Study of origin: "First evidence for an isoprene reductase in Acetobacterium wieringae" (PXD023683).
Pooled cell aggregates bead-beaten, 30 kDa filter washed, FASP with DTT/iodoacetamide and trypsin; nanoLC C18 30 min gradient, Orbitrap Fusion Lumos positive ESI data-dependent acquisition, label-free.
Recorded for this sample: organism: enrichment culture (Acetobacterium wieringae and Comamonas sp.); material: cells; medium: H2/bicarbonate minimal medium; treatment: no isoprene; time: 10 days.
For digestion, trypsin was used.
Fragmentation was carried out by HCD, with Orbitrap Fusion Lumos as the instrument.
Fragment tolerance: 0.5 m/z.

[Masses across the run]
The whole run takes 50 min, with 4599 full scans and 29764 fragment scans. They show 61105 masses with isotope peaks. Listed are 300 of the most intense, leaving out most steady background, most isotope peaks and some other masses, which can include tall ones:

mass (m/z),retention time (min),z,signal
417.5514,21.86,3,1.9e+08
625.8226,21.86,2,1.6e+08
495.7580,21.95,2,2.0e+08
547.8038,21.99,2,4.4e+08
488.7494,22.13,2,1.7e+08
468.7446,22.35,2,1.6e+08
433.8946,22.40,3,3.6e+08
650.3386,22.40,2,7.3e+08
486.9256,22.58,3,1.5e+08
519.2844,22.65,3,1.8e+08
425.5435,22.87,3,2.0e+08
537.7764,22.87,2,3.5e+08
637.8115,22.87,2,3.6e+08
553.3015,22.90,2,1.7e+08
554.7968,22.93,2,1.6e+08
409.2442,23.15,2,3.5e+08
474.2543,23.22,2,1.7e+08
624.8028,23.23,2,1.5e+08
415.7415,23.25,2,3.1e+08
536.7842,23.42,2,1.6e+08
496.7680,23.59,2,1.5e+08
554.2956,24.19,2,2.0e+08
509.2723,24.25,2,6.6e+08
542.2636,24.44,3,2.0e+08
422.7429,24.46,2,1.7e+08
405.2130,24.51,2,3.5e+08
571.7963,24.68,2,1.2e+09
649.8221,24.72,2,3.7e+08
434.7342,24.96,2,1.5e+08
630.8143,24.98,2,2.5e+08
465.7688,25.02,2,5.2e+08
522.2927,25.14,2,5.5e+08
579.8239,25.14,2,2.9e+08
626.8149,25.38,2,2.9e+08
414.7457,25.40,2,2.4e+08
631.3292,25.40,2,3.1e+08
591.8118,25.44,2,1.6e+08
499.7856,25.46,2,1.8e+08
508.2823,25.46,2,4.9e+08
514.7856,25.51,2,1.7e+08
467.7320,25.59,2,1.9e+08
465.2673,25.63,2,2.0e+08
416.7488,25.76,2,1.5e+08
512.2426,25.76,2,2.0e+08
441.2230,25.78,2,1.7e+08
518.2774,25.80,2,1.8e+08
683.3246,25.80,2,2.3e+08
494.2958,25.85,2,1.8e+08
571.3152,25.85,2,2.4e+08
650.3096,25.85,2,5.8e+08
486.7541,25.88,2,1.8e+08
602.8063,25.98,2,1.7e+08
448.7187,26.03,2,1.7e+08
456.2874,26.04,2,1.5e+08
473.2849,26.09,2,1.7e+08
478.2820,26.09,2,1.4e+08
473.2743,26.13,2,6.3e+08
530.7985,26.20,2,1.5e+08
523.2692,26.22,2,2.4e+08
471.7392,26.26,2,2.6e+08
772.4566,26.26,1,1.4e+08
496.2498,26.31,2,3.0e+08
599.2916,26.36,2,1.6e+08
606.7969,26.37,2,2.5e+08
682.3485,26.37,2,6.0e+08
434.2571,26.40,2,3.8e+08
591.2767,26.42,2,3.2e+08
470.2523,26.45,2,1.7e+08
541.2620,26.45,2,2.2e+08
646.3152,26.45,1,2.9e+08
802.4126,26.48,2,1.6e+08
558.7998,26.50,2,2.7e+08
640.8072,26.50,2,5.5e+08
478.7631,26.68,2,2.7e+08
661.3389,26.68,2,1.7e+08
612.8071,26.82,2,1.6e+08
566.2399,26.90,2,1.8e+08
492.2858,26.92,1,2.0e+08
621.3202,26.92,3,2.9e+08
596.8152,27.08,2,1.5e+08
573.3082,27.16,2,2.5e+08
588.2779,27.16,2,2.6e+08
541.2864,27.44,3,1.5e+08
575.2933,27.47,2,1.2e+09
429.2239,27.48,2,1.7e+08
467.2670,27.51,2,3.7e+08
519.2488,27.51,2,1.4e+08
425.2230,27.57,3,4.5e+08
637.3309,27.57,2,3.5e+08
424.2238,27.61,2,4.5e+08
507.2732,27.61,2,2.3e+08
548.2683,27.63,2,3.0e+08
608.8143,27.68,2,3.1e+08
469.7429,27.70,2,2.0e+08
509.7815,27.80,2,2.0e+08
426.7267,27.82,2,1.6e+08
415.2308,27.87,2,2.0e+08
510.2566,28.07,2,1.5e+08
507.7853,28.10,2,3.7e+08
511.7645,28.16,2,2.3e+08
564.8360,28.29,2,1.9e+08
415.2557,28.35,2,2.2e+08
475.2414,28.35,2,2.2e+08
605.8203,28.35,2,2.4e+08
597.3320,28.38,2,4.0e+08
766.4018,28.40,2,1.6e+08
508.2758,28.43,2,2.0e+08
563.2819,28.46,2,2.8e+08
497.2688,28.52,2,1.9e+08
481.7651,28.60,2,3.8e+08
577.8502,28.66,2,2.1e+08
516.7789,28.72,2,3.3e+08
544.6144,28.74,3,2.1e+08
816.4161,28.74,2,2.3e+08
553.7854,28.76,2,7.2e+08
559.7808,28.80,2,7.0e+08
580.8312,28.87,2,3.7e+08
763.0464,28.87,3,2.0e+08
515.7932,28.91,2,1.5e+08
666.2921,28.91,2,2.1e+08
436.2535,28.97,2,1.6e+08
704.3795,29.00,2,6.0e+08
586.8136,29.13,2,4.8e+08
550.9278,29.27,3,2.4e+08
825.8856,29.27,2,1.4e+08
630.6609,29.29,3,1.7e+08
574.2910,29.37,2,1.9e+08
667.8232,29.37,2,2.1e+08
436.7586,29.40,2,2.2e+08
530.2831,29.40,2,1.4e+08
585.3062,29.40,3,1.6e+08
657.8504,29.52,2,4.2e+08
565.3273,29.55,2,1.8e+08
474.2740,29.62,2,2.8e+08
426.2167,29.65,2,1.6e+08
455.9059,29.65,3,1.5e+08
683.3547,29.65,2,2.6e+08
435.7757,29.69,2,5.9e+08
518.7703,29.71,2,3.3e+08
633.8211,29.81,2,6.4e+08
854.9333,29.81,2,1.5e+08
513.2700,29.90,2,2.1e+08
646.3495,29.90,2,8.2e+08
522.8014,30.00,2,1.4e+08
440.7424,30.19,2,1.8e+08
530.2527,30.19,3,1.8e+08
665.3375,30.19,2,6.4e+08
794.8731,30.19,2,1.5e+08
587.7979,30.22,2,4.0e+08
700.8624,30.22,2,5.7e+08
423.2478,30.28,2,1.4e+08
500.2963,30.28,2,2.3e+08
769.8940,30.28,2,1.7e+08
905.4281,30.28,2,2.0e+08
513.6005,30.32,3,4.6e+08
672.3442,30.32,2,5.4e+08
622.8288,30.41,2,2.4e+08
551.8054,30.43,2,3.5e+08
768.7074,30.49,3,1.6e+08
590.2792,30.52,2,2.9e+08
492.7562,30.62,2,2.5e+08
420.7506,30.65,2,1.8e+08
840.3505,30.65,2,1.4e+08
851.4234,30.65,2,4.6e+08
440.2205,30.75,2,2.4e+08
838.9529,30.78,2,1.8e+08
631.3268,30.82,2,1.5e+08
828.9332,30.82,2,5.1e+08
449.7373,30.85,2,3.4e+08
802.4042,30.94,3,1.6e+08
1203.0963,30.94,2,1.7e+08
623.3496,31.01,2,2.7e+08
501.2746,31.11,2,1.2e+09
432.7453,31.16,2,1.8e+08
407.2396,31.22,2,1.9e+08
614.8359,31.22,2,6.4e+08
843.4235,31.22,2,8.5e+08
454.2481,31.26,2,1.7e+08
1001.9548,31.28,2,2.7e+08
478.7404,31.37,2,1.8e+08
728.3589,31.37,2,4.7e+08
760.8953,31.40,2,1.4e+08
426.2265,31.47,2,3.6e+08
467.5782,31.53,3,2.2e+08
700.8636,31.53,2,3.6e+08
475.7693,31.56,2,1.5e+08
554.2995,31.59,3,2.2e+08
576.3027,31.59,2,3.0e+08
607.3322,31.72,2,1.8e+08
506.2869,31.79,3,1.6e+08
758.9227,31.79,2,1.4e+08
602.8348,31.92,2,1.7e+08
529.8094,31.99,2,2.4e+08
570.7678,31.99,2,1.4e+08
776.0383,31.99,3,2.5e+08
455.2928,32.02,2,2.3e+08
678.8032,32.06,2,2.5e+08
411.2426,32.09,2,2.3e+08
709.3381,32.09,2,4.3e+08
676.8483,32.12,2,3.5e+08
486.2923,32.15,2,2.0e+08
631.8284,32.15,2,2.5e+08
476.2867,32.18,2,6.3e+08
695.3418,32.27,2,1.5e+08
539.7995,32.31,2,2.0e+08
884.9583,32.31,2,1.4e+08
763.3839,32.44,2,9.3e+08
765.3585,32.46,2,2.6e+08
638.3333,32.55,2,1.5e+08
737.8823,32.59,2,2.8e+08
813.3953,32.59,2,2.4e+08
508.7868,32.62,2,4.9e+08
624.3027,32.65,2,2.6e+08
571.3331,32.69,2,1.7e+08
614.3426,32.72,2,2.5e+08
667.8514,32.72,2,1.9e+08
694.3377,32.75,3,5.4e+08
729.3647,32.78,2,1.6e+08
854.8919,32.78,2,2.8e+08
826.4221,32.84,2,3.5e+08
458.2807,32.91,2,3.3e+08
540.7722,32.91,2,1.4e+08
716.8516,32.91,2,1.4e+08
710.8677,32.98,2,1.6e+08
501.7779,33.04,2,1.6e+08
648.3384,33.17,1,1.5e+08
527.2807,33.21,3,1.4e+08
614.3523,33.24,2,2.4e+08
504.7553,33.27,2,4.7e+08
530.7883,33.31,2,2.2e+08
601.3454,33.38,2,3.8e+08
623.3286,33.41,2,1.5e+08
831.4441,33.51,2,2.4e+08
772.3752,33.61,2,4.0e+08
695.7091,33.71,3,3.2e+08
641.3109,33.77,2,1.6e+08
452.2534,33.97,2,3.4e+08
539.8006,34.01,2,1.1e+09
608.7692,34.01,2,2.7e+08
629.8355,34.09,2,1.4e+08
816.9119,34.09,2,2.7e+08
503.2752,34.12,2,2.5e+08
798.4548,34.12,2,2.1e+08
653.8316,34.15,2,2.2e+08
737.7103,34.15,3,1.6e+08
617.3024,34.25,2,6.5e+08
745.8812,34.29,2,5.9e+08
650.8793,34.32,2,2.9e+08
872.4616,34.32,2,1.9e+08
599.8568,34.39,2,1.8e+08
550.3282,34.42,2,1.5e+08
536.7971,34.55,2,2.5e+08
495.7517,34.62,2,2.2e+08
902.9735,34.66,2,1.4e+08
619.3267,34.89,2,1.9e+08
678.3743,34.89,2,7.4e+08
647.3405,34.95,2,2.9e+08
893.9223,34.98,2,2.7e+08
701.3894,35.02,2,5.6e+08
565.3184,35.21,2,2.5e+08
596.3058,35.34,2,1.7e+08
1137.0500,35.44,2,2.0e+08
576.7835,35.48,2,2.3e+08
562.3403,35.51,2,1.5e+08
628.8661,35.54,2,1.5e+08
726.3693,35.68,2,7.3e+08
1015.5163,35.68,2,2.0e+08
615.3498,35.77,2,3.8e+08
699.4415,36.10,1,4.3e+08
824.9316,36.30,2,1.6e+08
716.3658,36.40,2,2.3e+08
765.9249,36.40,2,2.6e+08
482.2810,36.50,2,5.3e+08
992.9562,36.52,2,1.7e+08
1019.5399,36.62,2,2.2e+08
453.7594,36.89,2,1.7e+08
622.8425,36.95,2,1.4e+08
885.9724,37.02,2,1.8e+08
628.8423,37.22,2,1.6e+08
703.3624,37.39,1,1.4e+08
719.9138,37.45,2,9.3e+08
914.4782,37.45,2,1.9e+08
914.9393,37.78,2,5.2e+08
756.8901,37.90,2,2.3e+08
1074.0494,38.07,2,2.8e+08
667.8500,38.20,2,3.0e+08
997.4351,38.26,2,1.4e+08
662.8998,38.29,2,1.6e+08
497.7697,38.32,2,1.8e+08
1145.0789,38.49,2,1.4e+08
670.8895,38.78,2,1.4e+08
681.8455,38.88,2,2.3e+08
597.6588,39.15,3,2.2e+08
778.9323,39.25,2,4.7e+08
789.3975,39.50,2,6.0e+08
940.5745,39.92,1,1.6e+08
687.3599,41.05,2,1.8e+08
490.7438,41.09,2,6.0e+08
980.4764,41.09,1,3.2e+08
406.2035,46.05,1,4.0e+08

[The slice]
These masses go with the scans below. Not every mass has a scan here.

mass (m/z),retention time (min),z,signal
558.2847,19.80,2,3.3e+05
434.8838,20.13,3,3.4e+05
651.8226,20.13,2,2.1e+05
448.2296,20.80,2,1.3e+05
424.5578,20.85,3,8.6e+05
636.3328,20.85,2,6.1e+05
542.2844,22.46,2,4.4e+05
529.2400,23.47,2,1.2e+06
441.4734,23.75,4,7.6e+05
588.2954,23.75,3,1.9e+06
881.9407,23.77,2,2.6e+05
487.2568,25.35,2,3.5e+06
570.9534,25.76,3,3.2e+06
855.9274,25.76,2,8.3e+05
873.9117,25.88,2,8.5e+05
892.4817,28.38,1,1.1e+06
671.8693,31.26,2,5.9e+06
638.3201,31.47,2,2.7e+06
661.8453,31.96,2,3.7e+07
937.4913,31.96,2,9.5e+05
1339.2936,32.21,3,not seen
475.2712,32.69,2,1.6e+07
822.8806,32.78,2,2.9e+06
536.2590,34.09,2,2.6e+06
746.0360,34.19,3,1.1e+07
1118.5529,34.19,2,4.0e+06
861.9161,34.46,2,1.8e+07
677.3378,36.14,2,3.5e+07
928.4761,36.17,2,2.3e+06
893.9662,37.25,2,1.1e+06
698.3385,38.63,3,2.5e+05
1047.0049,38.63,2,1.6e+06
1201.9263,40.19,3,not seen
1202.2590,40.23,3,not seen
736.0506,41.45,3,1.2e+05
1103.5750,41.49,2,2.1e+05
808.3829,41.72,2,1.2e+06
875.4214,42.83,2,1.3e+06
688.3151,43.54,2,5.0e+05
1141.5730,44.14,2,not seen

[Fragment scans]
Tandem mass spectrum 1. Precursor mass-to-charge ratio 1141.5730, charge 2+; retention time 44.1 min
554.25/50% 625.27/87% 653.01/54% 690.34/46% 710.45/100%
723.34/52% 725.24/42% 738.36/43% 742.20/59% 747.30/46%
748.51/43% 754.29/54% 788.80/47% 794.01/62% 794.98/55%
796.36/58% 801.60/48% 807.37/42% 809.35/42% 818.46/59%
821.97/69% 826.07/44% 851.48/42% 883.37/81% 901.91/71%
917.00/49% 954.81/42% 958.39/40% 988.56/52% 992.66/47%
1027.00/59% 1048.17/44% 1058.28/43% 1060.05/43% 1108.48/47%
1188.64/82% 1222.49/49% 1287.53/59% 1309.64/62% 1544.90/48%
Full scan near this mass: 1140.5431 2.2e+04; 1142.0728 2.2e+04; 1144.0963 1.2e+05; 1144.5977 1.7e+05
What each peak is:
690.34 y6+
818.46 y7+
988.56 y9+
1188.64 y11+
1287.53 y12+
1544.90 y15+
554.25 b6+
625.27 b7+
738.36 b8+
809.35 b9+
Peptide: [Gln->pyro-Glu]-QATQAAALADAVTVAVQSQDQGR - probable

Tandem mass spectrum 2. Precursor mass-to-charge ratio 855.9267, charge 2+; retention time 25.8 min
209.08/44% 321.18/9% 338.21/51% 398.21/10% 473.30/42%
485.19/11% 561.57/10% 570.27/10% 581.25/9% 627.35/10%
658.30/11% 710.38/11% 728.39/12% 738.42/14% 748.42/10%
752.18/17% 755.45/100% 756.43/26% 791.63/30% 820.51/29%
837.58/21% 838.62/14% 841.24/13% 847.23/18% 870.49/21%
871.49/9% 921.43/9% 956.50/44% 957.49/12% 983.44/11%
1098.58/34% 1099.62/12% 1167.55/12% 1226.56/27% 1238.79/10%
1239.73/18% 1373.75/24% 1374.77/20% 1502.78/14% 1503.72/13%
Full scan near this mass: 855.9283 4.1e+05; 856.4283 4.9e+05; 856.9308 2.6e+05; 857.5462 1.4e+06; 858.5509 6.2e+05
What each peak is:
473.30 y5+
658.30 y7+
755.45 y8+
870.49 y9+
983.44 y10+
1098.58 y11+
1226.56 y12+
1373.75 y13+
1502.78 y14+
752.18 y14++
820.51 y15++
209.08 b2+
338.21 b3+
485.19 b4+
728.39 b6+
956.50 b8+
1167.55 b10+
738.42 y8-NH3+
710.38 b6-H2O+
847.23 precursor-H2O++
756.43 y8+ iso1
871.49 y9+ iso1
957.49 b8+ iso1
1099.62 y11+ iso1
1374.77 y13+ iso1
1503.72 y14+ iso1
Peptide: AHEFKDIDPNAPTGAK - secure

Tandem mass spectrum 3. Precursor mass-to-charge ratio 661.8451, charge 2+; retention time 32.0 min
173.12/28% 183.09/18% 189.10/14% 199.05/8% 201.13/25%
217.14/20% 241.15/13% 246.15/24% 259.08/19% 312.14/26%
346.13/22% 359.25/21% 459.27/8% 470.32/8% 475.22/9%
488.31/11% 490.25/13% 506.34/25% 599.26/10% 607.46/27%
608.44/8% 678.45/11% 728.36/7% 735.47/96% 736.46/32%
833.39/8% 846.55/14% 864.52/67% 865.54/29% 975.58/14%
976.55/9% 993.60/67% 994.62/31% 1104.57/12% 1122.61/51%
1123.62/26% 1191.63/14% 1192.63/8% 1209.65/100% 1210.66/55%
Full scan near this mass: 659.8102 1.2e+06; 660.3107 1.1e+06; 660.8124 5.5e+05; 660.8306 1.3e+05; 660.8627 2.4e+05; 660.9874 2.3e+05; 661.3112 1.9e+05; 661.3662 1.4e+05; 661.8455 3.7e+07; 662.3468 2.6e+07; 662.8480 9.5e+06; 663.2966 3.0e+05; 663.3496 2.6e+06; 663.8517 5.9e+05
What each peak is:
246.15 y2+
359.25 y3+
506.34 y4+
607.46 y5+
678.45 y6+
735.47 y7+
864.52 y8+
993.60 y9+
1122.61 y10+
1209.65 y11+
201.13 b2+
459.27 b4+
488.31 y4-H2O+
846.55 y8-H2O+
975.58 y9-H2O+
1104.57 y10-H2O+
1191.63 y11-H2O+
183.09 b2-H2O+
312.14 b3-H2O+
173.12 a2+
608.44 y5+ iso1
736.46 y7+ iso1
865.54 y8+ iso1
994.62 y9+ iso1
1123.62 y10+ iso1
1210.66 y11+ iso1
Peptide: ISEEEGATFIVK - secure

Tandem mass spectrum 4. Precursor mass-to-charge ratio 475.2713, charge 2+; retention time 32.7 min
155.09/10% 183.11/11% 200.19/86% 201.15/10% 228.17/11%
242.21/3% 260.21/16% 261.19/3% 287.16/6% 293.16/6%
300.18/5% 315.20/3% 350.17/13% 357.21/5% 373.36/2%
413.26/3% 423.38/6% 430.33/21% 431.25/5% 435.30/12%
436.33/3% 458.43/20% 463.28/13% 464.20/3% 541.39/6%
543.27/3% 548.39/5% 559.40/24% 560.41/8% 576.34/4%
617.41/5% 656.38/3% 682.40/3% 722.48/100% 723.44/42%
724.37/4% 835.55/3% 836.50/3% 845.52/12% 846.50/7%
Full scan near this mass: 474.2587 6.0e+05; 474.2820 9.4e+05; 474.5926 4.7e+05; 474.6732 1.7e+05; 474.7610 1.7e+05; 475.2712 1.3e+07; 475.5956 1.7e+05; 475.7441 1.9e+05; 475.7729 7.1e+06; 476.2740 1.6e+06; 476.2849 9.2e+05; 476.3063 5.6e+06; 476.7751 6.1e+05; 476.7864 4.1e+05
What each peak is:
260.21 y2+
373.36 y3+
430.33 y4+
559.40 y5+
722.48 y6+
835.55 y7+
228.17 b2+
242.21 y2-H2O+
413.26 y4-NH3+
541.39 y5-H2O+
200.19 a2+
431.25 y4+ iso1
723.44 y6+ iso1
Peptide: NIYEGILK - secure

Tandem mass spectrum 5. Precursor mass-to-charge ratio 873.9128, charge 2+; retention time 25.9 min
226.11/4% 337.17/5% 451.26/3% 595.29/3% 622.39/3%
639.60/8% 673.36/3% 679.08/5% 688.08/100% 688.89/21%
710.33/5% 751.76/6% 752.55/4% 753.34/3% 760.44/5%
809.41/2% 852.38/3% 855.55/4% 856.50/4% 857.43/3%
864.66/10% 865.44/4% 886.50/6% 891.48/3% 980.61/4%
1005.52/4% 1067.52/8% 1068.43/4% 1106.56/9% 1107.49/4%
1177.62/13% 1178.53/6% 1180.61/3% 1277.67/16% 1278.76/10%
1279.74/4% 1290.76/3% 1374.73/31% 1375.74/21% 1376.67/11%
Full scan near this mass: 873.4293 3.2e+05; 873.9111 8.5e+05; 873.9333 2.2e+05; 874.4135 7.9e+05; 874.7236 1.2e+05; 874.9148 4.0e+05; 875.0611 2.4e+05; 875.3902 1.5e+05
What each peak is:
673.36 y6+
760.44 y7+
891.48 y8+
1005.52 y9+
1106.56 y10+
1177.62 y11+
1290.76 y12+
856.50 b8+
857.43 b8+ iso1
1107.49 y10+ iso1
1178.53 y11+ iso1
Peptide: VENNLATNMSGGQQQR - probable

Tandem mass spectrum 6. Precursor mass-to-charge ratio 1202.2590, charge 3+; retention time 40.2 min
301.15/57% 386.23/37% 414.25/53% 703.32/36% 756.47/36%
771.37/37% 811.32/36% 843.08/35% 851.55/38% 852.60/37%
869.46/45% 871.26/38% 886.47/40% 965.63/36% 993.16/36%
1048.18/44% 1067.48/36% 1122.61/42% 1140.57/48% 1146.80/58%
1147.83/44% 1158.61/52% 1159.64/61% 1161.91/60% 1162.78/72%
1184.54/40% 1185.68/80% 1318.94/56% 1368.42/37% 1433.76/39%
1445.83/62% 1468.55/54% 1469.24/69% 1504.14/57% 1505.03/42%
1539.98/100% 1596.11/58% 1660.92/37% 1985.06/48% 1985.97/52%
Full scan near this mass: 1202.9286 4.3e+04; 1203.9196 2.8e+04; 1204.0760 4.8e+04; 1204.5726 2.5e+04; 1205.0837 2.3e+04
What each peak is:
703.32 y6+
965.63 y8+
1985.06 y18+
993.16 y18++
1146.80 y21++
1318.94 y25++
1368.42 y26++
1468.55 y28++
1504.14 y29++
1596.11 y31++
301.15 b3+
414.25 b4+
869.46 b9+
1985.97 y18+ iso1
Peptide: VSNIIAAAEVTGADGIHPGYGFLAENADFAEQVEK via the M+1 peak - probable

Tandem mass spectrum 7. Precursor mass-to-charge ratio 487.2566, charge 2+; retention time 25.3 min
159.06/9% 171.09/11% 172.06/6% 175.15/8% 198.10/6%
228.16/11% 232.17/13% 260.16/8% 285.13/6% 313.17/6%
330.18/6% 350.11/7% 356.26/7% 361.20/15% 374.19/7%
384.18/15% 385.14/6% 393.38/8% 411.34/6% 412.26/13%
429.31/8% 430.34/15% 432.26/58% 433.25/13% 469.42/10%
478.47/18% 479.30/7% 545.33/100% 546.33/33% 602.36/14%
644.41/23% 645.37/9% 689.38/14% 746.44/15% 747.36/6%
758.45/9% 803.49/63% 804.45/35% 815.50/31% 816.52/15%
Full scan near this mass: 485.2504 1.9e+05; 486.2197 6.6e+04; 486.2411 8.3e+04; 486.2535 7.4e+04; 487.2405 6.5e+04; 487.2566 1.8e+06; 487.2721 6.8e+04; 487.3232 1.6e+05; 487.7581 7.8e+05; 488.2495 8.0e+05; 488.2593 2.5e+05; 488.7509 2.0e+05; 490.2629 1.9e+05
What each peak is:
175.15 y1+
232.17 y2+
361.20 y3+
432.26 y4+
545.33 y5+
644.41 y6+
758.45 y7+
815.50 y8+
159.06 b2+
330.18 b4+
429.31 b5+
198.10 b3-H2O+
313.17 b4-NH3+
411.34 b5-H2O+
412.26 b5-NH3+
478.47 precursor-H2O++
433.25 y4+ iso1
546.33 y5+ iso1
645.37 y6+ iso1
816.52 y8+ iso1
Peptide: GTGNVLAEGR - secure

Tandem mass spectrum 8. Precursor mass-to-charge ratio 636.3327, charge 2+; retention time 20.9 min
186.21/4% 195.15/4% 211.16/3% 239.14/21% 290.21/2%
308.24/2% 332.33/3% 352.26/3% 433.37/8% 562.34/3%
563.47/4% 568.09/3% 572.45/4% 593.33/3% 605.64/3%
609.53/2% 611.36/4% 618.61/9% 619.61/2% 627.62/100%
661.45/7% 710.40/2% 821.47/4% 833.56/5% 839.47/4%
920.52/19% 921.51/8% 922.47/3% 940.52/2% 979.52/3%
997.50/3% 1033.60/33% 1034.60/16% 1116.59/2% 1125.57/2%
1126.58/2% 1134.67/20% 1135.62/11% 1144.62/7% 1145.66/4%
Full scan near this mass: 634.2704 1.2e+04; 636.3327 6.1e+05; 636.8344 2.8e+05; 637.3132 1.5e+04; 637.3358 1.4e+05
What each peak is:
332.33 y3+
433.37 y4+
562.34 y5+
661.45 y6+
833.56 y8+
920.52 y9+
1033.60 y10+
1134.67 y11+
568.09 y11++
239.14 b2+
352.26 b3+
611.36 b6+
710.40 b7+
839.47 b8+
940.52 b9+
997.50 b10+
1125.57 b11+
1116.59 y11-H2O+
593.33 b6-H2O+
821.47 b8-H2O+
979.52 b10-H2O+
211.16 a2+
627.62 precursor-H2O++
921.51 y9+ iso1
1034.60 y10+ iso1
1135.62 y11+ iso1
Peptide: HTISGDVETGKK - secure

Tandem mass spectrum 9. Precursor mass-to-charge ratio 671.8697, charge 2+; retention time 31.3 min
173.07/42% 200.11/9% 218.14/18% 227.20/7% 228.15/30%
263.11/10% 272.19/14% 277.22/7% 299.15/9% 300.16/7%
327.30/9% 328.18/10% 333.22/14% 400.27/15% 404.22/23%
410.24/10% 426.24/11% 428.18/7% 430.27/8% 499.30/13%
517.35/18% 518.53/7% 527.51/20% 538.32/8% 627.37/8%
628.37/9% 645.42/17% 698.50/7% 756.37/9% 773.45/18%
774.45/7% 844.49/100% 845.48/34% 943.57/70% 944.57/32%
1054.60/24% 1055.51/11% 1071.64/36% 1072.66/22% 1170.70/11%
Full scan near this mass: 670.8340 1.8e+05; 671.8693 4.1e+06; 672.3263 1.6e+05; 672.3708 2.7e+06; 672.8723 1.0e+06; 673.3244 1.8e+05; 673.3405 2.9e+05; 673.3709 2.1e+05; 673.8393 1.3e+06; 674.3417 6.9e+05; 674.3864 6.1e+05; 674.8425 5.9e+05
What each peak is:
218.14 y2+
333.22 y3+
404.22 y4+
517.35 y5+
645.42 y6+
773.45 y7+
844.49 y8+
943.57 y9+
1071.64 y10+
1170.70 y11+
173.07 b2+
272.19 b3+
400.27 b4+
499.30 b5+
698.50 b7+
200.11 y2-H2O+
627.37 y6-H2O+
628.37 y6-NH3+
756.37 y7-NH3+
1054.60 y10-NH3+
527.51 y10-H2O++
518.53 y5+ iso1
774.45 y7+ iso1
845.48 y8+ iso1
944.57 y9+ iso1
1055.51 y10-NH3+ iso1
1072.66 y10+ iso1
Peptide: TAVQVAQQIADAK - secure

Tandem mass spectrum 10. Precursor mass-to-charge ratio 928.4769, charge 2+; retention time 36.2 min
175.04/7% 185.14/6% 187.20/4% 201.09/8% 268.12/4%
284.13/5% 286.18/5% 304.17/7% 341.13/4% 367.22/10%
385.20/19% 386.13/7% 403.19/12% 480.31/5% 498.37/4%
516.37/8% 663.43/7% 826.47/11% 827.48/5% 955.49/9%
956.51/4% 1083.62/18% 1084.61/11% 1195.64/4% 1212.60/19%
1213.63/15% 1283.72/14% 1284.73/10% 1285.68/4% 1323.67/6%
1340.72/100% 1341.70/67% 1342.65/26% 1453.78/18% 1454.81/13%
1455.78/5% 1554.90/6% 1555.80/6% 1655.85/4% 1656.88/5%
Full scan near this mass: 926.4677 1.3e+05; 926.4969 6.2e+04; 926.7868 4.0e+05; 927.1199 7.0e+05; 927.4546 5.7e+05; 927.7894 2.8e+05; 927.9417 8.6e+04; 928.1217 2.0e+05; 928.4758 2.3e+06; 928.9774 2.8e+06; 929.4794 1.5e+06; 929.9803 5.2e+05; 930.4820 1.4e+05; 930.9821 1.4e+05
What each peak is:
175.04 y1+
304.17 y2+
663.43 y5+
826.47 y6+
955.49 y7+
1083.62 y8+
1212.60 y9+
1283.72 y10+
1340.72 y11+
1554.90 y13+
1655.85 y14+
201.09 b2+
286.18 y2-H2O+
1195.64 y9-NH3+
284.13 b3-H2O+
385.20 b4-H2O+ or y3-H2O+
403.19 y3+ or b4+
1453.78 y12+ or b13+
827.48 y6+ iso1
956.51 y7+ iso1
1084.61 y8+ iso1
1213.63 y9+ iso1
1284.73 y10+ iso1
1341.70 y11+ iso1
1555.80 y13+ iso1
1656.88 y14+ iso1
Peptide: VTTTIGAEQEYFLVER - secure

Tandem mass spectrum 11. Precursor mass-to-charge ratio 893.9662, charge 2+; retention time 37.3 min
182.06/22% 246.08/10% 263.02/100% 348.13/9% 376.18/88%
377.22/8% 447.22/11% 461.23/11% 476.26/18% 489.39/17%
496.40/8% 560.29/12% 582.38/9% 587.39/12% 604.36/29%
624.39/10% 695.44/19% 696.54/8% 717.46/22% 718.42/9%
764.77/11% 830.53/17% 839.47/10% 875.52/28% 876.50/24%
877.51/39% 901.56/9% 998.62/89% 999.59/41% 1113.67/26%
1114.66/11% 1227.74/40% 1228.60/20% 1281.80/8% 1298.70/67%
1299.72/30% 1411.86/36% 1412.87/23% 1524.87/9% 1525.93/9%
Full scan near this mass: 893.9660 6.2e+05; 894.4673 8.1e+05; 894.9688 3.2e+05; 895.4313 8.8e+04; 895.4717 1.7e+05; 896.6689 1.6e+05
What each peak is:
476.26 y4+
604.36 y5+
717.46 y6+
830.53 y7+
901.56 y8+
998.62 y9+
1113.67 y10+
1227.74 y11+
1298.70 y12+
1411.86 y13+
1524.87 y14+
263.02 b2+
376.18 b3+
489.39 b4+
560.29 b5+
587.39 y5-NH3+
246.08 b2-NH3+
348.13 a3+
461.23 a4+
377.22 b3+ iso1
718.42 y6+ iso1
999.59 y9+ iso1
1114.66 y10+ iso1
1228.60 y11+ iso1
1299.72 y12+ iso1
1412.87 y13+ iso1
1525.93 y14+ iso1
Peptide: DM[Oxidation]ILANDPALIQSIEK - secure

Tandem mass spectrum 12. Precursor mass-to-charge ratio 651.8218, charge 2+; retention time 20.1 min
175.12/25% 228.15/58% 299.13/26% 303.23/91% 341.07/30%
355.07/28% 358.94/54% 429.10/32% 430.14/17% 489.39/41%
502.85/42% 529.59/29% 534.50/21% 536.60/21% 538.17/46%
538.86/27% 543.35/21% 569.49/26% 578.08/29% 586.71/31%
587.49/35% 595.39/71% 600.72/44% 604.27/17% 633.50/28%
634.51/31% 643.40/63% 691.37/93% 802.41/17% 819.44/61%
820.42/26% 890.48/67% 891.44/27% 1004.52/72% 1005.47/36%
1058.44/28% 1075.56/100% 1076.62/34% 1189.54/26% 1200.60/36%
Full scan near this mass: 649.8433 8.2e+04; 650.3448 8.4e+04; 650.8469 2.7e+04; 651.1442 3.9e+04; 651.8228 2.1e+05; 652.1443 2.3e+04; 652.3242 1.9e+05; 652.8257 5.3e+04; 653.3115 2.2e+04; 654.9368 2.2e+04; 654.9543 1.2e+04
What each peak is:
175.12 y1+
303.23 y2+
489.39 y4+
604.27 y5+
691.37 y6+
819.44 y7+
890.48 y8+
1004.52 y9+
502.85 y9++
1075.56 y10+
538.17 y10++
1189.54 y11+
595.39 y11++
228.15 b2+
299.13 b3+
802.41 y7-NH3+
1058.44 y10-NH3+
820.42 y7+ iso1
891.44 y8+ iso1
1005.47 y9+ iso1
1076.62 y10+ iso1
Peptide: INANAQSDADKR - secure

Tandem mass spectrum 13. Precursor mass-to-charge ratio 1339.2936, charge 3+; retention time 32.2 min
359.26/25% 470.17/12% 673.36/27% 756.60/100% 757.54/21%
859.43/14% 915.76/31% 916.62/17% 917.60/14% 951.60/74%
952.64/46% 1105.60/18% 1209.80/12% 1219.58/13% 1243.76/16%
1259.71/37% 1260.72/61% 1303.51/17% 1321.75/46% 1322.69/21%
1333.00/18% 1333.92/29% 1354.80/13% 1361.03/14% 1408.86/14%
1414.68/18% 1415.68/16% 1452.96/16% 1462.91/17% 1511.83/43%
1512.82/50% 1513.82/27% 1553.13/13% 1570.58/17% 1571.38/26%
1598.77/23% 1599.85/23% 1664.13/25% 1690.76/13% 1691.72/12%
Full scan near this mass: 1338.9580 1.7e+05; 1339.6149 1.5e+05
What each peak is:
359.26 y3+
1414.68 y14+
1511.83 y15+
756.60 y15++
1598.77 y16+
951.60 y27+++
470.17 y4-NH3+
1452.96 y28-H2O++
673.36 b7-NH3+
859.43 b8-NH3+
1259.71 b12-NH3+
1333.00 precursor-H2O+++
1415.68 y14+ iso1
1512.82 y15+ iso1
1599.85 y16+ iso1
Peptide: QSTTSNAWSEALNNKNEPLSENSPPVNTSAAESAQPDK via the M+2 peak - uncertain; QSTTSNAWSEALNNKNEPLSENSPPVNTSAAESAQ[Deamidated]PDK via the M+1 peak - outside chance

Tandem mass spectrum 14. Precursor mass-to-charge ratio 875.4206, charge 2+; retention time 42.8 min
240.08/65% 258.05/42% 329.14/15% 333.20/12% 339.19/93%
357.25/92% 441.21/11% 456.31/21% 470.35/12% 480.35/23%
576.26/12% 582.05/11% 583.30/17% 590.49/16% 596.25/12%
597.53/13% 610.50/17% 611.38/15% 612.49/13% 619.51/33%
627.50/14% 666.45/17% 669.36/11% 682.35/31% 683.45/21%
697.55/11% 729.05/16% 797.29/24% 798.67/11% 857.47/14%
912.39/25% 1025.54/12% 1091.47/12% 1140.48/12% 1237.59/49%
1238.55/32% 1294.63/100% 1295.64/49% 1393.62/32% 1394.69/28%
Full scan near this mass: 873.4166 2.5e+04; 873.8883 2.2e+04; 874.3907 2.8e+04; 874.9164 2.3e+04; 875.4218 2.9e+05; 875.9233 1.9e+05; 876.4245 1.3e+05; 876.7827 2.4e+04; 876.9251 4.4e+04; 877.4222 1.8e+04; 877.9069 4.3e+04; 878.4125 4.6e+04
What each peak is:
333.20 y3+
480.35 y4+
682.35 y6+
797.29 y7+
912.39 y8+
1025.54 y9+
1140.48 y10+
1237.59 y11+
619.51 y11++
1294.63 y12+
1393.62 y13+
258.05 b2+
357.25 b3+
456.31 b4+
240.08 b2-H2O+
339.19 b3-H2O+
329.14 a3+
610.50 b6+ or y11-H2O++
697.55 y13++ or a7+
1238.55 y11+ iso1
1295.64 y12+ iso1
1394.69 y13+ iso1
Peptide: [Carbamyl]-ITVVGPDIDDAMFEGK - probable

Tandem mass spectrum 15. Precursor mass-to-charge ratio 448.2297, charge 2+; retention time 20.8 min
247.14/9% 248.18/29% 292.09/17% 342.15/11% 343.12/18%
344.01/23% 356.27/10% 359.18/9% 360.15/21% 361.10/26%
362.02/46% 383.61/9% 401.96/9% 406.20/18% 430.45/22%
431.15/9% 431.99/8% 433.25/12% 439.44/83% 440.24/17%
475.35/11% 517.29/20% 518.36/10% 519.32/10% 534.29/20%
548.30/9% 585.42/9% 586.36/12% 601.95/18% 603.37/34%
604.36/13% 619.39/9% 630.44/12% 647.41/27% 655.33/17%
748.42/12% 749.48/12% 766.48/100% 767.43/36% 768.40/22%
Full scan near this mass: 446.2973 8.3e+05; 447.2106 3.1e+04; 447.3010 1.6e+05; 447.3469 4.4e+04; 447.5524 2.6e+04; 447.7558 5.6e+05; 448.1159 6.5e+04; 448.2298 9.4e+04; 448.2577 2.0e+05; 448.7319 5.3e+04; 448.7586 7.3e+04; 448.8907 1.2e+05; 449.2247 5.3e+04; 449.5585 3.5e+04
What each peak is:
362.02 y3+
619.39 y5+
766.48 y6+
406.20 b3+
534.29 b4+
517.29 b4-NH3+
603.37 b5-H2O+
439.44 precursor-H2O++
604.36 b5-H2O+ iso1
767.43 y6+ iso1
Peptide: EFEQSKK - uncertain

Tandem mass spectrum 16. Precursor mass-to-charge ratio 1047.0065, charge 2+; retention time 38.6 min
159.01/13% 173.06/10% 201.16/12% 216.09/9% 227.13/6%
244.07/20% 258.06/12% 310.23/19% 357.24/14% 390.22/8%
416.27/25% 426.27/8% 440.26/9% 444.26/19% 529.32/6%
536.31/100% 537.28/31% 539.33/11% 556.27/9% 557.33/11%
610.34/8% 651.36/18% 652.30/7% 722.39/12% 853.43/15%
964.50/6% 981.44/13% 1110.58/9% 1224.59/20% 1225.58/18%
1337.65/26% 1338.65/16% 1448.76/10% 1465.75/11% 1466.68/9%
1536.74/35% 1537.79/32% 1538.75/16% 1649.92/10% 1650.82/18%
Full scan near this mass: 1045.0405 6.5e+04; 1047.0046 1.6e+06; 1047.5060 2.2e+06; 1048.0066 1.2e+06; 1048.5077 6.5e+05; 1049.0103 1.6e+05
What each peak is:
310.23 y2+
536.31 y4+
651.36 y5+
722.39 y6+
853.43 y7+
981.44 y8+
1110.58 y9+
1224.59 y10+
1337.65 y11+
1465.75 y12+
1536.74 y13+
1649.92 y14+
201.16 b2+
258.06 b3+
444.26 b4+
557.33 b5+
964.50 y8-NH3+
1448.76 y12-NH3+
426.27 b4-H2O+
539.33 b5-H2O+
610.34 b6-H2O+
173.06 a2+
416.27 a4+
529.32 a5+
159.01 imm(W)
537.28 y4+ iso1
652.30 y5+ iso1
1225.58 y10+ iso1
1338.65 y11+ iso1
1466.68 y12+ iso1
1537.79 y13+ iso1
Peptide: TVGWIAQLNEQMADPEYK - secure

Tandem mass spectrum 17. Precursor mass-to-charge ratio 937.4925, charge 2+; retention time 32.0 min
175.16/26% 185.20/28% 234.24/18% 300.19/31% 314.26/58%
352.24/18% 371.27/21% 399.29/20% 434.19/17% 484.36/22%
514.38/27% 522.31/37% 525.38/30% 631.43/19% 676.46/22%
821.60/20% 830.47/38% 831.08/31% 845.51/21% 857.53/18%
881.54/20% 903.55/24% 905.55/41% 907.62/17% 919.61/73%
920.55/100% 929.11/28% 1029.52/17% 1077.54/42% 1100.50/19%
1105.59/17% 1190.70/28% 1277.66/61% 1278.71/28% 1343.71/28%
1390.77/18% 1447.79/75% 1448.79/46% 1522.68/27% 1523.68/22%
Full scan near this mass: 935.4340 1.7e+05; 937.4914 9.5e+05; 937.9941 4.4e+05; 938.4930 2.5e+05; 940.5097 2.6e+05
What each peak is:
1077.54 y9+
1190.70 y10+
1277.66 y11+
1390.77 y12+
1447.79 y13+
185.20 b2+
314.26 b3+
484.36 b5+
399.29 a4+
845.51 y15++ or y7-NH3+
1278.71 y11+ iso1
1448.79 y13+ iso1
Peptide: LAEIGLSLSQEEEKAKE - probable

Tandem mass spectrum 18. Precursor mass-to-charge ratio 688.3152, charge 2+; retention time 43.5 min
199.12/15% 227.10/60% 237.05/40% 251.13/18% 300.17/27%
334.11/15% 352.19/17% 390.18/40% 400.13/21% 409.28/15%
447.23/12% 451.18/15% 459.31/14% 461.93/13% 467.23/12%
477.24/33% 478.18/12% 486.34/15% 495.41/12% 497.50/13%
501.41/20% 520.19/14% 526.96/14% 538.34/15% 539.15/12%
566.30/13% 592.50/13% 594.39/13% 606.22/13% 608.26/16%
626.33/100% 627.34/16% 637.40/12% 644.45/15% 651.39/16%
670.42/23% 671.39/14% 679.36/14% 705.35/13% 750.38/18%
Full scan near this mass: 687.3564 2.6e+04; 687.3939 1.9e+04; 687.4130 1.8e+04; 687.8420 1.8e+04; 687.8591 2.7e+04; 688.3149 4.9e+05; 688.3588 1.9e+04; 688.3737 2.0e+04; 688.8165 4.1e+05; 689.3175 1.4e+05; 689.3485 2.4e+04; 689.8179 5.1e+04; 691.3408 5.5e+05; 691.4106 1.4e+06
What each peak is:
237.05 y2+
400.13 y3+
626.33 y5+
300.17 b3+
447.23 b4+
594.39 b5+
651.39 b6+
750.38 b7+
608.26 y5-H2O+
566.30 a5+
679.36 precursor-H2O++
627.34 y5+ iso1
Peptide: LADFFGVPEYSM - secure

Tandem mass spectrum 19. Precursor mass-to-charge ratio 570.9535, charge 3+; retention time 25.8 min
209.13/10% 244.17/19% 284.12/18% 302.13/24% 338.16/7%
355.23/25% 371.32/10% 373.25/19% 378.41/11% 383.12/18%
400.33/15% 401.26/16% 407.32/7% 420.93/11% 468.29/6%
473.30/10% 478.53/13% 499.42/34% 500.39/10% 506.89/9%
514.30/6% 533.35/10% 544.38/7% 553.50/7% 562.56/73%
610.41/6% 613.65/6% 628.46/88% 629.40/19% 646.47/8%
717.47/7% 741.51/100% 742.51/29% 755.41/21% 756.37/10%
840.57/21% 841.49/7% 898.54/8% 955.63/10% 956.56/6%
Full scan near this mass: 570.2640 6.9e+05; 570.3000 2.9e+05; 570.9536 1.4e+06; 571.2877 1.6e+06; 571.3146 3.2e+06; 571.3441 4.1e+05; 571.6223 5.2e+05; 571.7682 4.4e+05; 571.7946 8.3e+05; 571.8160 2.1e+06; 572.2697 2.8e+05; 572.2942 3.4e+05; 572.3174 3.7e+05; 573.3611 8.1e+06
The same neutral mass as scan 2, in a different charge state and at about the same time. Shared peaks include that scan's b2+, b3+, y5+ and y8+.
What each peak is:
473.30 y5+
544.38 y6+
755.41 y8+
378.41 y8++
209.13 b2+
338.16 b3+
756.37 y8+ iso1
Peptide: AHEFKDIDPNAPTGAK - probable

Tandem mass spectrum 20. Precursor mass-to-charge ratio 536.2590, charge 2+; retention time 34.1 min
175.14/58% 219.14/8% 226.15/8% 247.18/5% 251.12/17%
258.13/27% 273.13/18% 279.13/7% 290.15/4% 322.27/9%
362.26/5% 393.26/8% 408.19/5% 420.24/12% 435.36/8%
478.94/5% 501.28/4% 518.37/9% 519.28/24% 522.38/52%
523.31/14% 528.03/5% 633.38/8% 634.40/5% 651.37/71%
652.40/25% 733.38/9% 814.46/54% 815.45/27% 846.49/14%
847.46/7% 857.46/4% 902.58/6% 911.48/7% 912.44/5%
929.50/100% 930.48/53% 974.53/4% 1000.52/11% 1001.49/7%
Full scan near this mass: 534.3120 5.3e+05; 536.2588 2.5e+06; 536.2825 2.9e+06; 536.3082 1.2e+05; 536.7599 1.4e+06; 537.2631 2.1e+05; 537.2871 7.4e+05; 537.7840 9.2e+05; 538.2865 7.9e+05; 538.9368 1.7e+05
What each peak is:
175.14 y1+
322.27 y2+
435.36 y3+
522.38 y4+
651.37 y5+
814.46 y6+
929.50 y7+
1000.52 y8+
258.13 b3+
633.38 y5-H2O+
911.48 y7-H2O+
733.38 b7-NH3+
393.26 a4+
523.31 y4+ iso1
652.40 y5+ iso1
815.45 y6+ iso1
930.48 y7+ iso1
1001.49 y8+ iso1
Peptide: AADYESLFR - favoured; AADYESIFR - outside chance

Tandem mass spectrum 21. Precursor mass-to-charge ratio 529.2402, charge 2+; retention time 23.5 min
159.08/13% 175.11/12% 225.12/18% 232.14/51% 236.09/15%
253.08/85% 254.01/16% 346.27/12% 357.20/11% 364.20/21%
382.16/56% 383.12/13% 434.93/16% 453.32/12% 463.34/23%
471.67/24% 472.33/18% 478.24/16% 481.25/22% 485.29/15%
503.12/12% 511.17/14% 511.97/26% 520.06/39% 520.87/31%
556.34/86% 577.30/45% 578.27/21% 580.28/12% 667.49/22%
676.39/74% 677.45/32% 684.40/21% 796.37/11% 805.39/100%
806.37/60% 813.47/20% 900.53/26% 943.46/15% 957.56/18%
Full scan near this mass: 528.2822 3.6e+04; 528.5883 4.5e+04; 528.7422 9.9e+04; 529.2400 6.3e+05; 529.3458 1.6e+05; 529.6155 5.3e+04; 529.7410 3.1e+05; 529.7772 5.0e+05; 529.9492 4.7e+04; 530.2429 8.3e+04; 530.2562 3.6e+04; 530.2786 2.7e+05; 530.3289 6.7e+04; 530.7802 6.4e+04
What each peak is:
175.11 y1+
232.14 y2+
478.24 y4+
577.30 y5+
676.39 y6+
805.39 y7+
471.67 y8++
253.08 b2+
382.16 b3+
481.25 b4+
580.28 b5+
364.20 b3-H2O+
225.12 a2+
520.06 precursor-H2O++
383.12 b3+ iso1
578.27 y5+ iso1
677.45 y6+ iso1
806.37 y7+ iso1
Peptide: DHEVVMDGR - secure

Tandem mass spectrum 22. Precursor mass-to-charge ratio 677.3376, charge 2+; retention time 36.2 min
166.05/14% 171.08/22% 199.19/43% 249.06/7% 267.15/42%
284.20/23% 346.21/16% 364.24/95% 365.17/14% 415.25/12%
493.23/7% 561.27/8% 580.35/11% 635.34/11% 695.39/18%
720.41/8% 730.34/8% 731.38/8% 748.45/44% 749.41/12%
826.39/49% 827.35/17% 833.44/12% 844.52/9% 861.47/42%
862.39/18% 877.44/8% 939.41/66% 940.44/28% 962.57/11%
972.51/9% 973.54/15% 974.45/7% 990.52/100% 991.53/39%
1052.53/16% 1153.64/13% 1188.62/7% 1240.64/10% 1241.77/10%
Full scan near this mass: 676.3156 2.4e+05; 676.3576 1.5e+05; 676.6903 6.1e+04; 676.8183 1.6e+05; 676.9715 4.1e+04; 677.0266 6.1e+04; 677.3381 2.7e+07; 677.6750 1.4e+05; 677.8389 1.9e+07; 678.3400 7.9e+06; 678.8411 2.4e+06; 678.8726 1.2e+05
What each peak is:
580.35 y4+
695.39 y5+
826.39 y6+
939.41 y7+
1052.53 y8+
1153.64 y9+
1240.64 y10+
415.25 b4+
284.20 b3-H2O+
827.35 y6+ iso1
940.44 y7+ iso1
Peptide: LSTILMDEEFR - secure

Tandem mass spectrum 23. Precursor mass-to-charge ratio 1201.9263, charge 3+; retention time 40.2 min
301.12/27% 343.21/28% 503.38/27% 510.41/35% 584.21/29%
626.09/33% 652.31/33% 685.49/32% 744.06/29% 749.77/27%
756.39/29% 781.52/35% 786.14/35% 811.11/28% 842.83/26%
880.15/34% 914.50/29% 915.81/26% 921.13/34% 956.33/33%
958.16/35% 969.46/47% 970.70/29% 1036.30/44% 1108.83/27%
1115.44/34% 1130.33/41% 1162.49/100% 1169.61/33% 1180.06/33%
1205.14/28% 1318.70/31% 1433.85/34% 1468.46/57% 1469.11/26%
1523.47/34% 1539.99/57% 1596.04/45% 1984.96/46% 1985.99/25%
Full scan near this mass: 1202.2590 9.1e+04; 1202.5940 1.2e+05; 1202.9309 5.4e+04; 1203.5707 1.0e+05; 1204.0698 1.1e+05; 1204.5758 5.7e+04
What each peak is:
503.38 y4+
1036.30 y9+
915.81 y16++
1984.96 y18+
1318.70 y25++
1468.46 y28++
1596.04 y31++
301.12 b3+
969.46 b20++
652.31 b7-NH3+
685.49 b15++ or y6-H2O+
1985.99 y18+ iso1
Peptide: VSNIIAAAEVTGADGIHPGYGFLAENADFAEQVEK - probable

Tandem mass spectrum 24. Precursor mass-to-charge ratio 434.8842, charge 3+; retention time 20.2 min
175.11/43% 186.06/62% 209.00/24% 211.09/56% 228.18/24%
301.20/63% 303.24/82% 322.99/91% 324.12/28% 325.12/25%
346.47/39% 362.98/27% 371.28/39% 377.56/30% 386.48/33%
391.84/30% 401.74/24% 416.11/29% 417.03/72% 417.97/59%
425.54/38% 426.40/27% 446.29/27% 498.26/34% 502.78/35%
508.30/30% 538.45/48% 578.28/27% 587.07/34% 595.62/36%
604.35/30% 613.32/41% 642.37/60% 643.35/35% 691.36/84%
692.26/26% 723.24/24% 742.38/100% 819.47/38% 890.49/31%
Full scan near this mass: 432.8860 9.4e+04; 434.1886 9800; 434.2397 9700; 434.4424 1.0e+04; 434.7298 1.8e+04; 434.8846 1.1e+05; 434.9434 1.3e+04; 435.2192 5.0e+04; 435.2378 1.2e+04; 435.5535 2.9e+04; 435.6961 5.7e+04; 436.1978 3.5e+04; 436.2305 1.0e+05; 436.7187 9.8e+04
Same neutral mass as scan 12, in a different charge state and at about the same time. Shared peaks include that scan's y2+, y5+, y6+, y7+, y8+, y9++, y10++ and y11++.
What each peak is:
175.11 y1+
303.24 y2+
604.35 y5+
691.36 y6+
346.47 y6++
819.47 y7+
890.49 y8+
502.78 y9++
538.45 y10++
595.62 y11++
228.18 b2+
211.09 b2-NH3+
692.26 y6+ iso1
Peptide: INANAQSDADKR - secure

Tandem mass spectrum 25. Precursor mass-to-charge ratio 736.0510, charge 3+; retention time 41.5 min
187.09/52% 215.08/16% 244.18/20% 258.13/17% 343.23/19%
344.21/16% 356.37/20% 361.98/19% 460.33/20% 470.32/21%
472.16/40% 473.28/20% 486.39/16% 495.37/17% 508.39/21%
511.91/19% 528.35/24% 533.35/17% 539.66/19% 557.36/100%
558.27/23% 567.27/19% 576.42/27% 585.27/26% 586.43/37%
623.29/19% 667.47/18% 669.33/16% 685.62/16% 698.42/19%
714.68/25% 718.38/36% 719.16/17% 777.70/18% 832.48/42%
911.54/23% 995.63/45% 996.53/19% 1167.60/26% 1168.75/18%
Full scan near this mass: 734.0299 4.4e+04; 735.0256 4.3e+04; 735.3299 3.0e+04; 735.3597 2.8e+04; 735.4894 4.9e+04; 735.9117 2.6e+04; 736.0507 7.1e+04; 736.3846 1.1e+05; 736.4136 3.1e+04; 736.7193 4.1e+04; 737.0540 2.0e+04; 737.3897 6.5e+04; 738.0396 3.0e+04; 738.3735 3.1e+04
What each peak is:
460.33 y4+
557.36 y5+
832.48 y7+
995.63 y8+
1167.60 y10+
215.08 b2+
343.23 b3+
472.16 b4+
585.27 b5+
911.54 b8+
258.13 y2-H2O+
567.27 b5-H2O+
187.09 a2+
667.47 y6-H2O+ or b6-NH3+
558.27 y5+ iso1
1168.75 y10+ iso1
Peptide: DVQELVNLQTAYFQPLAEK - secure

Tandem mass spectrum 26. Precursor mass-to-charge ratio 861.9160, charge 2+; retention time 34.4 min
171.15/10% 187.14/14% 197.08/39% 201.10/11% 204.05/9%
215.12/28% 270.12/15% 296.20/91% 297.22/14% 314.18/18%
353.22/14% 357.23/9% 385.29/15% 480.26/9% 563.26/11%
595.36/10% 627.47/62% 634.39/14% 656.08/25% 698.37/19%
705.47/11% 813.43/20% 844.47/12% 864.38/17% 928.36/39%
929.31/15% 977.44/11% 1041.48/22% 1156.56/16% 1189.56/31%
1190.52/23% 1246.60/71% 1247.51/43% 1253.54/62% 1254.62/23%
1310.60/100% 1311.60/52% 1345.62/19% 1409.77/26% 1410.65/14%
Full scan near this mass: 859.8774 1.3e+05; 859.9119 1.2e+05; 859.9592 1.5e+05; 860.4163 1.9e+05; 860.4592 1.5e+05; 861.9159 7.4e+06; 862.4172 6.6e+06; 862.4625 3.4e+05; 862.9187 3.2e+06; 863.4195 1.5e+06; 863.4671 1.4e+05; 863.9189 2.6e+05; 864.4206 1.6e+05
What each peak is:
204.05 y2+
480.26 y4+
698.37 y6+
813.43 y7+
928.36 y8+
1041.48 y9+
1156.56 y10+
1253.54 y11+
1310.60 y12+
656.08 y12++
1409.77 y13+
705.47 y13++
215.12 b2+
314.18 b3+
197.08 b2-H2O+
296.20 b3-H2O+
385.29 a4+
187.14 a2+ or y2-NH3+
627.47 y11++ or y5+
929.31 y8+ iso1
1254.62 y11+ iso1
1311.60 y12+ iso1
1410.65 y13+ iso1
Peptide: ITVVGPDIDDAM[Oxidation]FEGK - secure

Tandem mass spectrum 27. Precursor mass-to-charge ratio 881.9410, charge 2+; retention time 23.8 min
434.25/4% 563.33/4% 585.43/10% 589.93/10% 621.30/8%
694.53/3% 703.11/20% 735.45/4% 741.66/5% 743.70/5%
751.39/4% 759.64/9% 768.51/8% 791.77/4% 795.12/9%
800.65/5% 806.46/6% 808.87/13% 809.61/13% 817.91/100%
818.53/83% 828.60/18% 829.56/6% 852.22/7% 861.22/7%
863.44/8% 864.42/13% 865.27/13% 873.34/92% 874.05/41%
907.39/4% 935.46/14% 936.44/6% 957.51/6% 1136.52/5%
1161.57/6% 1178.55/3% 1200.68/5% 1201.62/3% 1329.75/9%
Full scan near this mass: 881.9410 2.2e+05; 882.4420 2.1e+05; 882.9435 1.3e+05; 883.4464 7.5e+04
What each peak is:
585.43 y5+
741.66 y6+
828.60 y7+
957.51 y8+
1200.68 y10+
1329.75 y11+
743.70 y12++
800.65 y13++
434.25 b3+
563.33 b4+
806.46 b6+
935.46 b7+
1178.55 b9+
589.93 b9++
703.11 b11++
759.64 b12++
808.87 b13++
1161.57 b9-NH3+
907.39 a7+
873.34 precursor-H2O++
829.56 y7+ iso1
936.44 b7+ iso1
1201.62 y10+ iso1
Peptide: YNRENEESRPELVK - secure

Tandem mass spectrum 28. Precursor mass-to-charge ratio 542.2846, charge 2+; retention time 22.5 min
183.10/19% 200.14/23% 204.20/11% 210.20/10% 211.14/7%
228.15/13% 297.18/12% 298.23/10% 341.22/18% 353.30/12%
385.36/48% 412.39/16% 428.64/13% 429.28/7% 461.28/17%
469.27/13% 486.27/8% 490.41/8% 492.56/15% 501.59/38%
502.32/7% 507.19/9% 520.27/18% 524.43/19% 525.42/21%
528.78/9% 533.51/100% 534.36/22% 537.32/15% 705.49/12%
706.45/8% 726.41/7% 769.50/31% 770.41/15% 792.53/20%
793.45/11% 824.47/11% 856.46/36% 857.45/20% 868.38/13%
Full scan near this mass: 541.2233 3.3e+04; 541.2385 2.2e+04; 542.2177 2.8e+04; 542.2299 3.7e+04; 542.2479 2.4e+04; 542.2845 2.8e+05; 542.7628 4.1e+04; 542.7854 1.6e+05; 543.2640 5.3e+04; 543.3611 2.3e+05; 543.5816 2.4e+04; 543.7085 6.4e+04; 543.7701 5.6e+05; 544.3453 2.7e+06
What each peak is:
204.20 y2+
341.22 y3+
525.42 y5+
769.50 y7+
385.36 y7++
856.46 y8+
228.15 b2+
210.20 b2-H2O+
297.18 b3-H2O+
726.41 b7-NH3+
200.14 a2+
412.39 y4+ or b4+
533.51 precursor-H2O++
770.41 y7+ iso1
857.45 y8+ iso1
Peptide: QVSPM[Oxidation]IAHGK - secure

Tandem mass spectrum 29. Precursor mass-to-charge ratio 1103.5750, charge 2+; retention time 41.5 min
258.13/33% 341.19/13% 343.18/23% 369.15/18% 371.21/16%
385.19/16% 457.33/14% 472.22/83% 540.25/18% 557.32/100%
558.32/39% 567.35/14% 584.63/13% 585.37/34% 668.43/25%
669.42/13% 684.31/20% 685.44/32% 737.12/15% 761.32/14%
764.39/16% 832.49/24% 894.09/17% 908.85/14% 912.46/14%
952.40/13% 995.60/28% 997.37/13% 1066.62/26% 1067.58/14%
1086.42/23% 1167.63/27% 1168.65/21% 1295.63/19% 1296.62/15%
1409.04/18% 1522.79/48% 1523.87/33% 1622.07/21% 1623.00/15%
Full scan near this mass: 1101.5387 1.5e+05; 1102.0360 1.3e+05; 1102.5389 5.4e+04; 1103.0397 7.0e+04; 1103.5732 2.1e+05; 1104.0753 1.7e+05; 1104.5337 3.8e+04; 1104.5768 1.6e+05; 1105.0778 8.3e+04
Same neutral mass as scan 25, at another charge and at about the same time. Shared peaks include that scan's b3+, b4+, b5+, y5+, y7+, y8+ and y10+.
What each peak is:
557.32 y5+
685.44 y6+
832.49 y7+
995.60 y8+
1066.62 y9+
1167.63 y10+
584.63 y10++
1295.63 y11+
1522.79 y13+
1622.07 y14+
343.18 b3+
472.22 b4+
585.37 b5+
684.31 b6+
258.13 y2-H2O+
540.25 y5-NH3+
668.43 y6-NH3+
567.35 b5-H2O+
558.32 y5+ iso1
669.42 y6-NH3+ iso1
1067.58 y9+ iso1
1168.65 y10+ iso1
1296.62 y11+ iso1
1523.87 y13+ iso1
1623.00 y14+ iso1
Peptide: DVQELVNLQTAYFQPLAEK - secure

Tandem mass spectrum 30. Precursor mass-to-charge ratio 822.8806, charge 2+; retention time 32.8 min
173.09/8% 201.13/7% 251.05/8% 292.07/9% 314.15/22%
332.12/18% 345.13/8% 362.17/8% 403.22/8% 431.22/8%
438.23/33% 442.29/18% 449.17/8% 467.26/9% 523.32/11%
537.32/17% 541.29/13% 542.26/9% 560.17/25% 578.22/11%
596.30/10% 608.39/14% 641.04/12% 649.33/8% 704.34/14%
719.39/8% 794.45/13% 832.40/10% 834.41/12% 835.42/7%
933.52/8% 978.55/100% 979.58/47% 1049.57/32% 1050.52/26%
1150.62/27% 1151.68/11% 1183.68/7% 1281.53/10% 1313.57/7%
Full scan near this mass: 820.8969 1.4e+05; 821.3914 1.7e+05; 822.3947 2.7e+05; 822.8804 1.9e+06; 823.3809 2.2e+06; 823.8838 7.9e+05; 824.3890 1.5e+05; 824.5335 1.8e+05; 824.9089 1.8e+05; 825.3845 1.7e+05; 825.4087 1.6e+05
What each peak is:
438.23 y3+
537.32 y4+
608.39 y5+
794.45 y6+
978.55 y8+
1049.57 y9+
1150.62 y10+
1313.57 y11+
332.12 b3+
596.30 b5+
314.15 b3-H2O+
578.22 b5-H2O+
649.33 b6-H2O+
467.26 a4+
979.58 y8+ iso1
1050.52 y9+ iso1
1151.68 y10+ iso1
Peptide: ESDYTAPSWAVYQK - secure

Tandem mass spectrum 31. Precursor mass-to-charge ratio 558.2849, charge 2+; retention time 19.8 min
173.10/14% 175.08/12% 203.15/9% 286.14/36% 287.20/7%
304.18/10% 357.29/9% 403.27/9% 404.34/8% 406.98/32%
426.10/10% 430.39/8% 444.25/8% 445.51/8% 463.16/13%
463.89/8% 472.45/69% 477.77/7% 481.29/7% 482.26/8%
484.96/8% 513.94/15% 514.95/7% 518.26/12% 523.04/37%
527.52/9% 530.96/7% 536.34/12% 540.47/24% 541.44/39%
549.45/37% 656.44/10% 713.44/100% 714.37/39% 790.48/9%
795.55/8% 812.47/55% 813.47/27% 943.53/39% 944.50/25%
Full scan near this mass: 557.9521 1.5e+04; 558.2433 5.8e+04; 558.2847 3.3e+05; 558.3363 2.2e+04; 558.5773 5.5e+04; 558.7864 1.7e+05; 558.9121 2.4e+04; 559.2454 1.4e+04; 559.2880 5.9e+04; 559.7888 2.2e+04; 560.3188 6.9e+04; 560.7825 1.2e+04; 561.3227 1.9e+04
What each peak is:
175.08 y1+
404.34 y3+
541.44 y4+
656.44 y5+
713.44 y6+
357.29 y6++
812.47 y7+
406.98 y7++
943.53 y8+
472.45 y8++
523.04 y9++
173.10 b2+
304.18 b3+
403.27 b4+
513.94 y9-H2O++
286.14 b3-H2O+
549.45 precursor-H2O++
714.37 y6+ iso1
944.50 y8+ iso1
Peptide: ATMVGDHTKR - secure

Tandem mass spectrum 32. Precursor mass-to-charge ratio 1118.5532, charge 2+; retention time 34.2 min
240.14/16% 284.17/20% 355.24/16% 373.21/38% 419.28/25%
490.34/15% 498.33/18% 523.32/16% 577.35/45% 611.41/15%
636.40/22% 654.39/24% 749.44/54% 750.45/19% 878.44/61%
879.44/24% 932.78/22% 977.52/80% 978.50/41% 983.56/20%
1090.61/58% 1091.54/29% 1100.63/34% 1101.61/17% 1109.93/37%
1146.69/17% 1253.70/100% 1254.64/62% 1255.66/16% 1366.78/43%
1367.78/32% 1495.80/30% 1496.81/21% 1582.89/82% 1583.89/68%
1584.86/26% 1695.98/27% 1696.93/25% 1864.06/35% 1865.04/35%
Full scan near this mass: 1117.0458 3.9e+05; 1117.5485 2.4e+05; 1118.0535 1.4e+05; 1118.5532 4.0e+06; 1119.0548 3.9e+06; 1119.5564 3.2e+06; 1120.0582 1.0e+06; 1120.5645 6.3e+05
What each peak is:
419.28 y5+
490.34 y6+
577.35 y7+
749.44 y9+
878.44 y10+
977.52 y11+
1090.61 y12+
1253.70 y13+
1366.78 y14+
1495.80 y15+
1582.89 y16+
1695.98 y17+
1864.06 y19+
932.78 y19++
373.21 b3+
654.39 b6+
983.56 b9+
1146.69 b10+
240.14 b2-H2O+
355.24 b3-H2O+
523.32 b5-H2O+
636.40 b6-H2O+
1109.93 precursor-H2O++
750.45 y9+ iso1
879.44 y10+ iso1
978.50 y11+ iso1
1091.54 y12+ iso1
1254.64 y13+ iso1
1367.78 y14+ iso1
1496.81 y15+ iso1
1583.89 y16+ iso1
1696.93 y17+ iso1
1865.04 y19+ iso1
Peptide: EKDPALSEIYIVEGDSAGGSAK - secure

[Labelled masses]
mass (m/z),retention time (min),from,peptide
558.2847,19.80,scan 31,ATMVGDHTKR
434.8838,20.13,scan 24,INANAQSDADKR
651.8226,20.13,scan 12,INANAQSDADKR
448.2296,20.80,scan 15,EFEQSKK (uncertain)
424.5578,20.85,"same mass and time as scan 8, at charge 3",HTISGDVETGKK
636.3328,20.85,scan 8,HTISGDVETGKK
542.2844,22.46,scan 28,QVSPM[Oxidation]IAHGK
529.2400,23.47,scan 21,DHEVVMDGR
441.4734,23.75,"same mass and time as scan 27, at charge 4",YNRENEESRPELVK
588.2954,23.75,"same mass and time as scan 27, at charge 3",YNRENEESRPELVK
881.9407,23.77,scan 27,YNRENEESRPELVK
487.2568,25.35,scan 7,GTGNVLAEGR
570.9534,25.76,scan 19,AHEFKDIDPNAPTGAK
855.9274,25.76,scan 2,AHEFKDIDPNAPTGAK
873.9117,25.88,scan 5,VENNLATNMSGGQQQR
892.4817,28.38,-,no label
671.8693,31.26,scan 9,TAVQVAQQIADAK
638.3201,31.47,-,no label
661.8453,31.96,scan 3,ISEEEGATFIVK
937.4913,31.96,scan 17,LAEIGLSLSQEEEKAKE
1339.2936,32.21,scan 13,QSTTSNAWSEALNNKNEPLSENSPPVNTSAAESAQPDK via the M+2 peak (only a guess)
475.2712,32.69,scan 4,NIYEGILK
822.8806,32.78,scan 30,ESDYTAPSWAVYQK
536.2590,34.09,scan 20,AADYESLFR (I or L uncertain)
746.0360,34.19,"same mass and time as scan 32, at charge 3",EKDPALSEIYIVEGDSAGGSAK
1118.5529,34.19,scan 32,EKDPALSEIYIVEGDSAGGSAK
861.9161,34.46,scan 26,ITVVGPDIDDAM[Oxidation]FEGK
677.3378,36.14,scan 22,LSTILMDEEFR
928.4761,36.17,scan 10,VTTTIGAEQEYFLVER
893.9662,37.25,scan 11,DM[Oxidation]ILANDPALIQSIEK
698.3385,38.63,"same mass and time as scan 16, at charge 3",TVGWIAQLNEQMADPEYK
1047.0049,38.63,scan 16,TVGWIAQLNEQMADPEYK
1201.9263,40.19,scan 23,VSNIIAAAEVTGADGIHPGYGFLAENADFAEQVEK
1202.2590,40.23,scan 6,VSNIIAAAEVTGADGIHPGYGFLAENADFAEQVEK via the M+1 peak
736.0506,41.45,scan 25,DVQELVNLQTAYFQPLAEK
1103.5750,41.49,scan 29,DVQELVNLQTAYFQPLAEK
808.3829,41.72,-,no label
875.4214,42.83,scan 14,[Carbamyl]-ITVVGPDIDDAMFEGK
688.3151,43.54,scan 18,LADFFGVPEYSM
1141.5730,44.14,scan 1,[Gln->pyro-Glu]-QATQAAALADAVTVAVQSQDQGR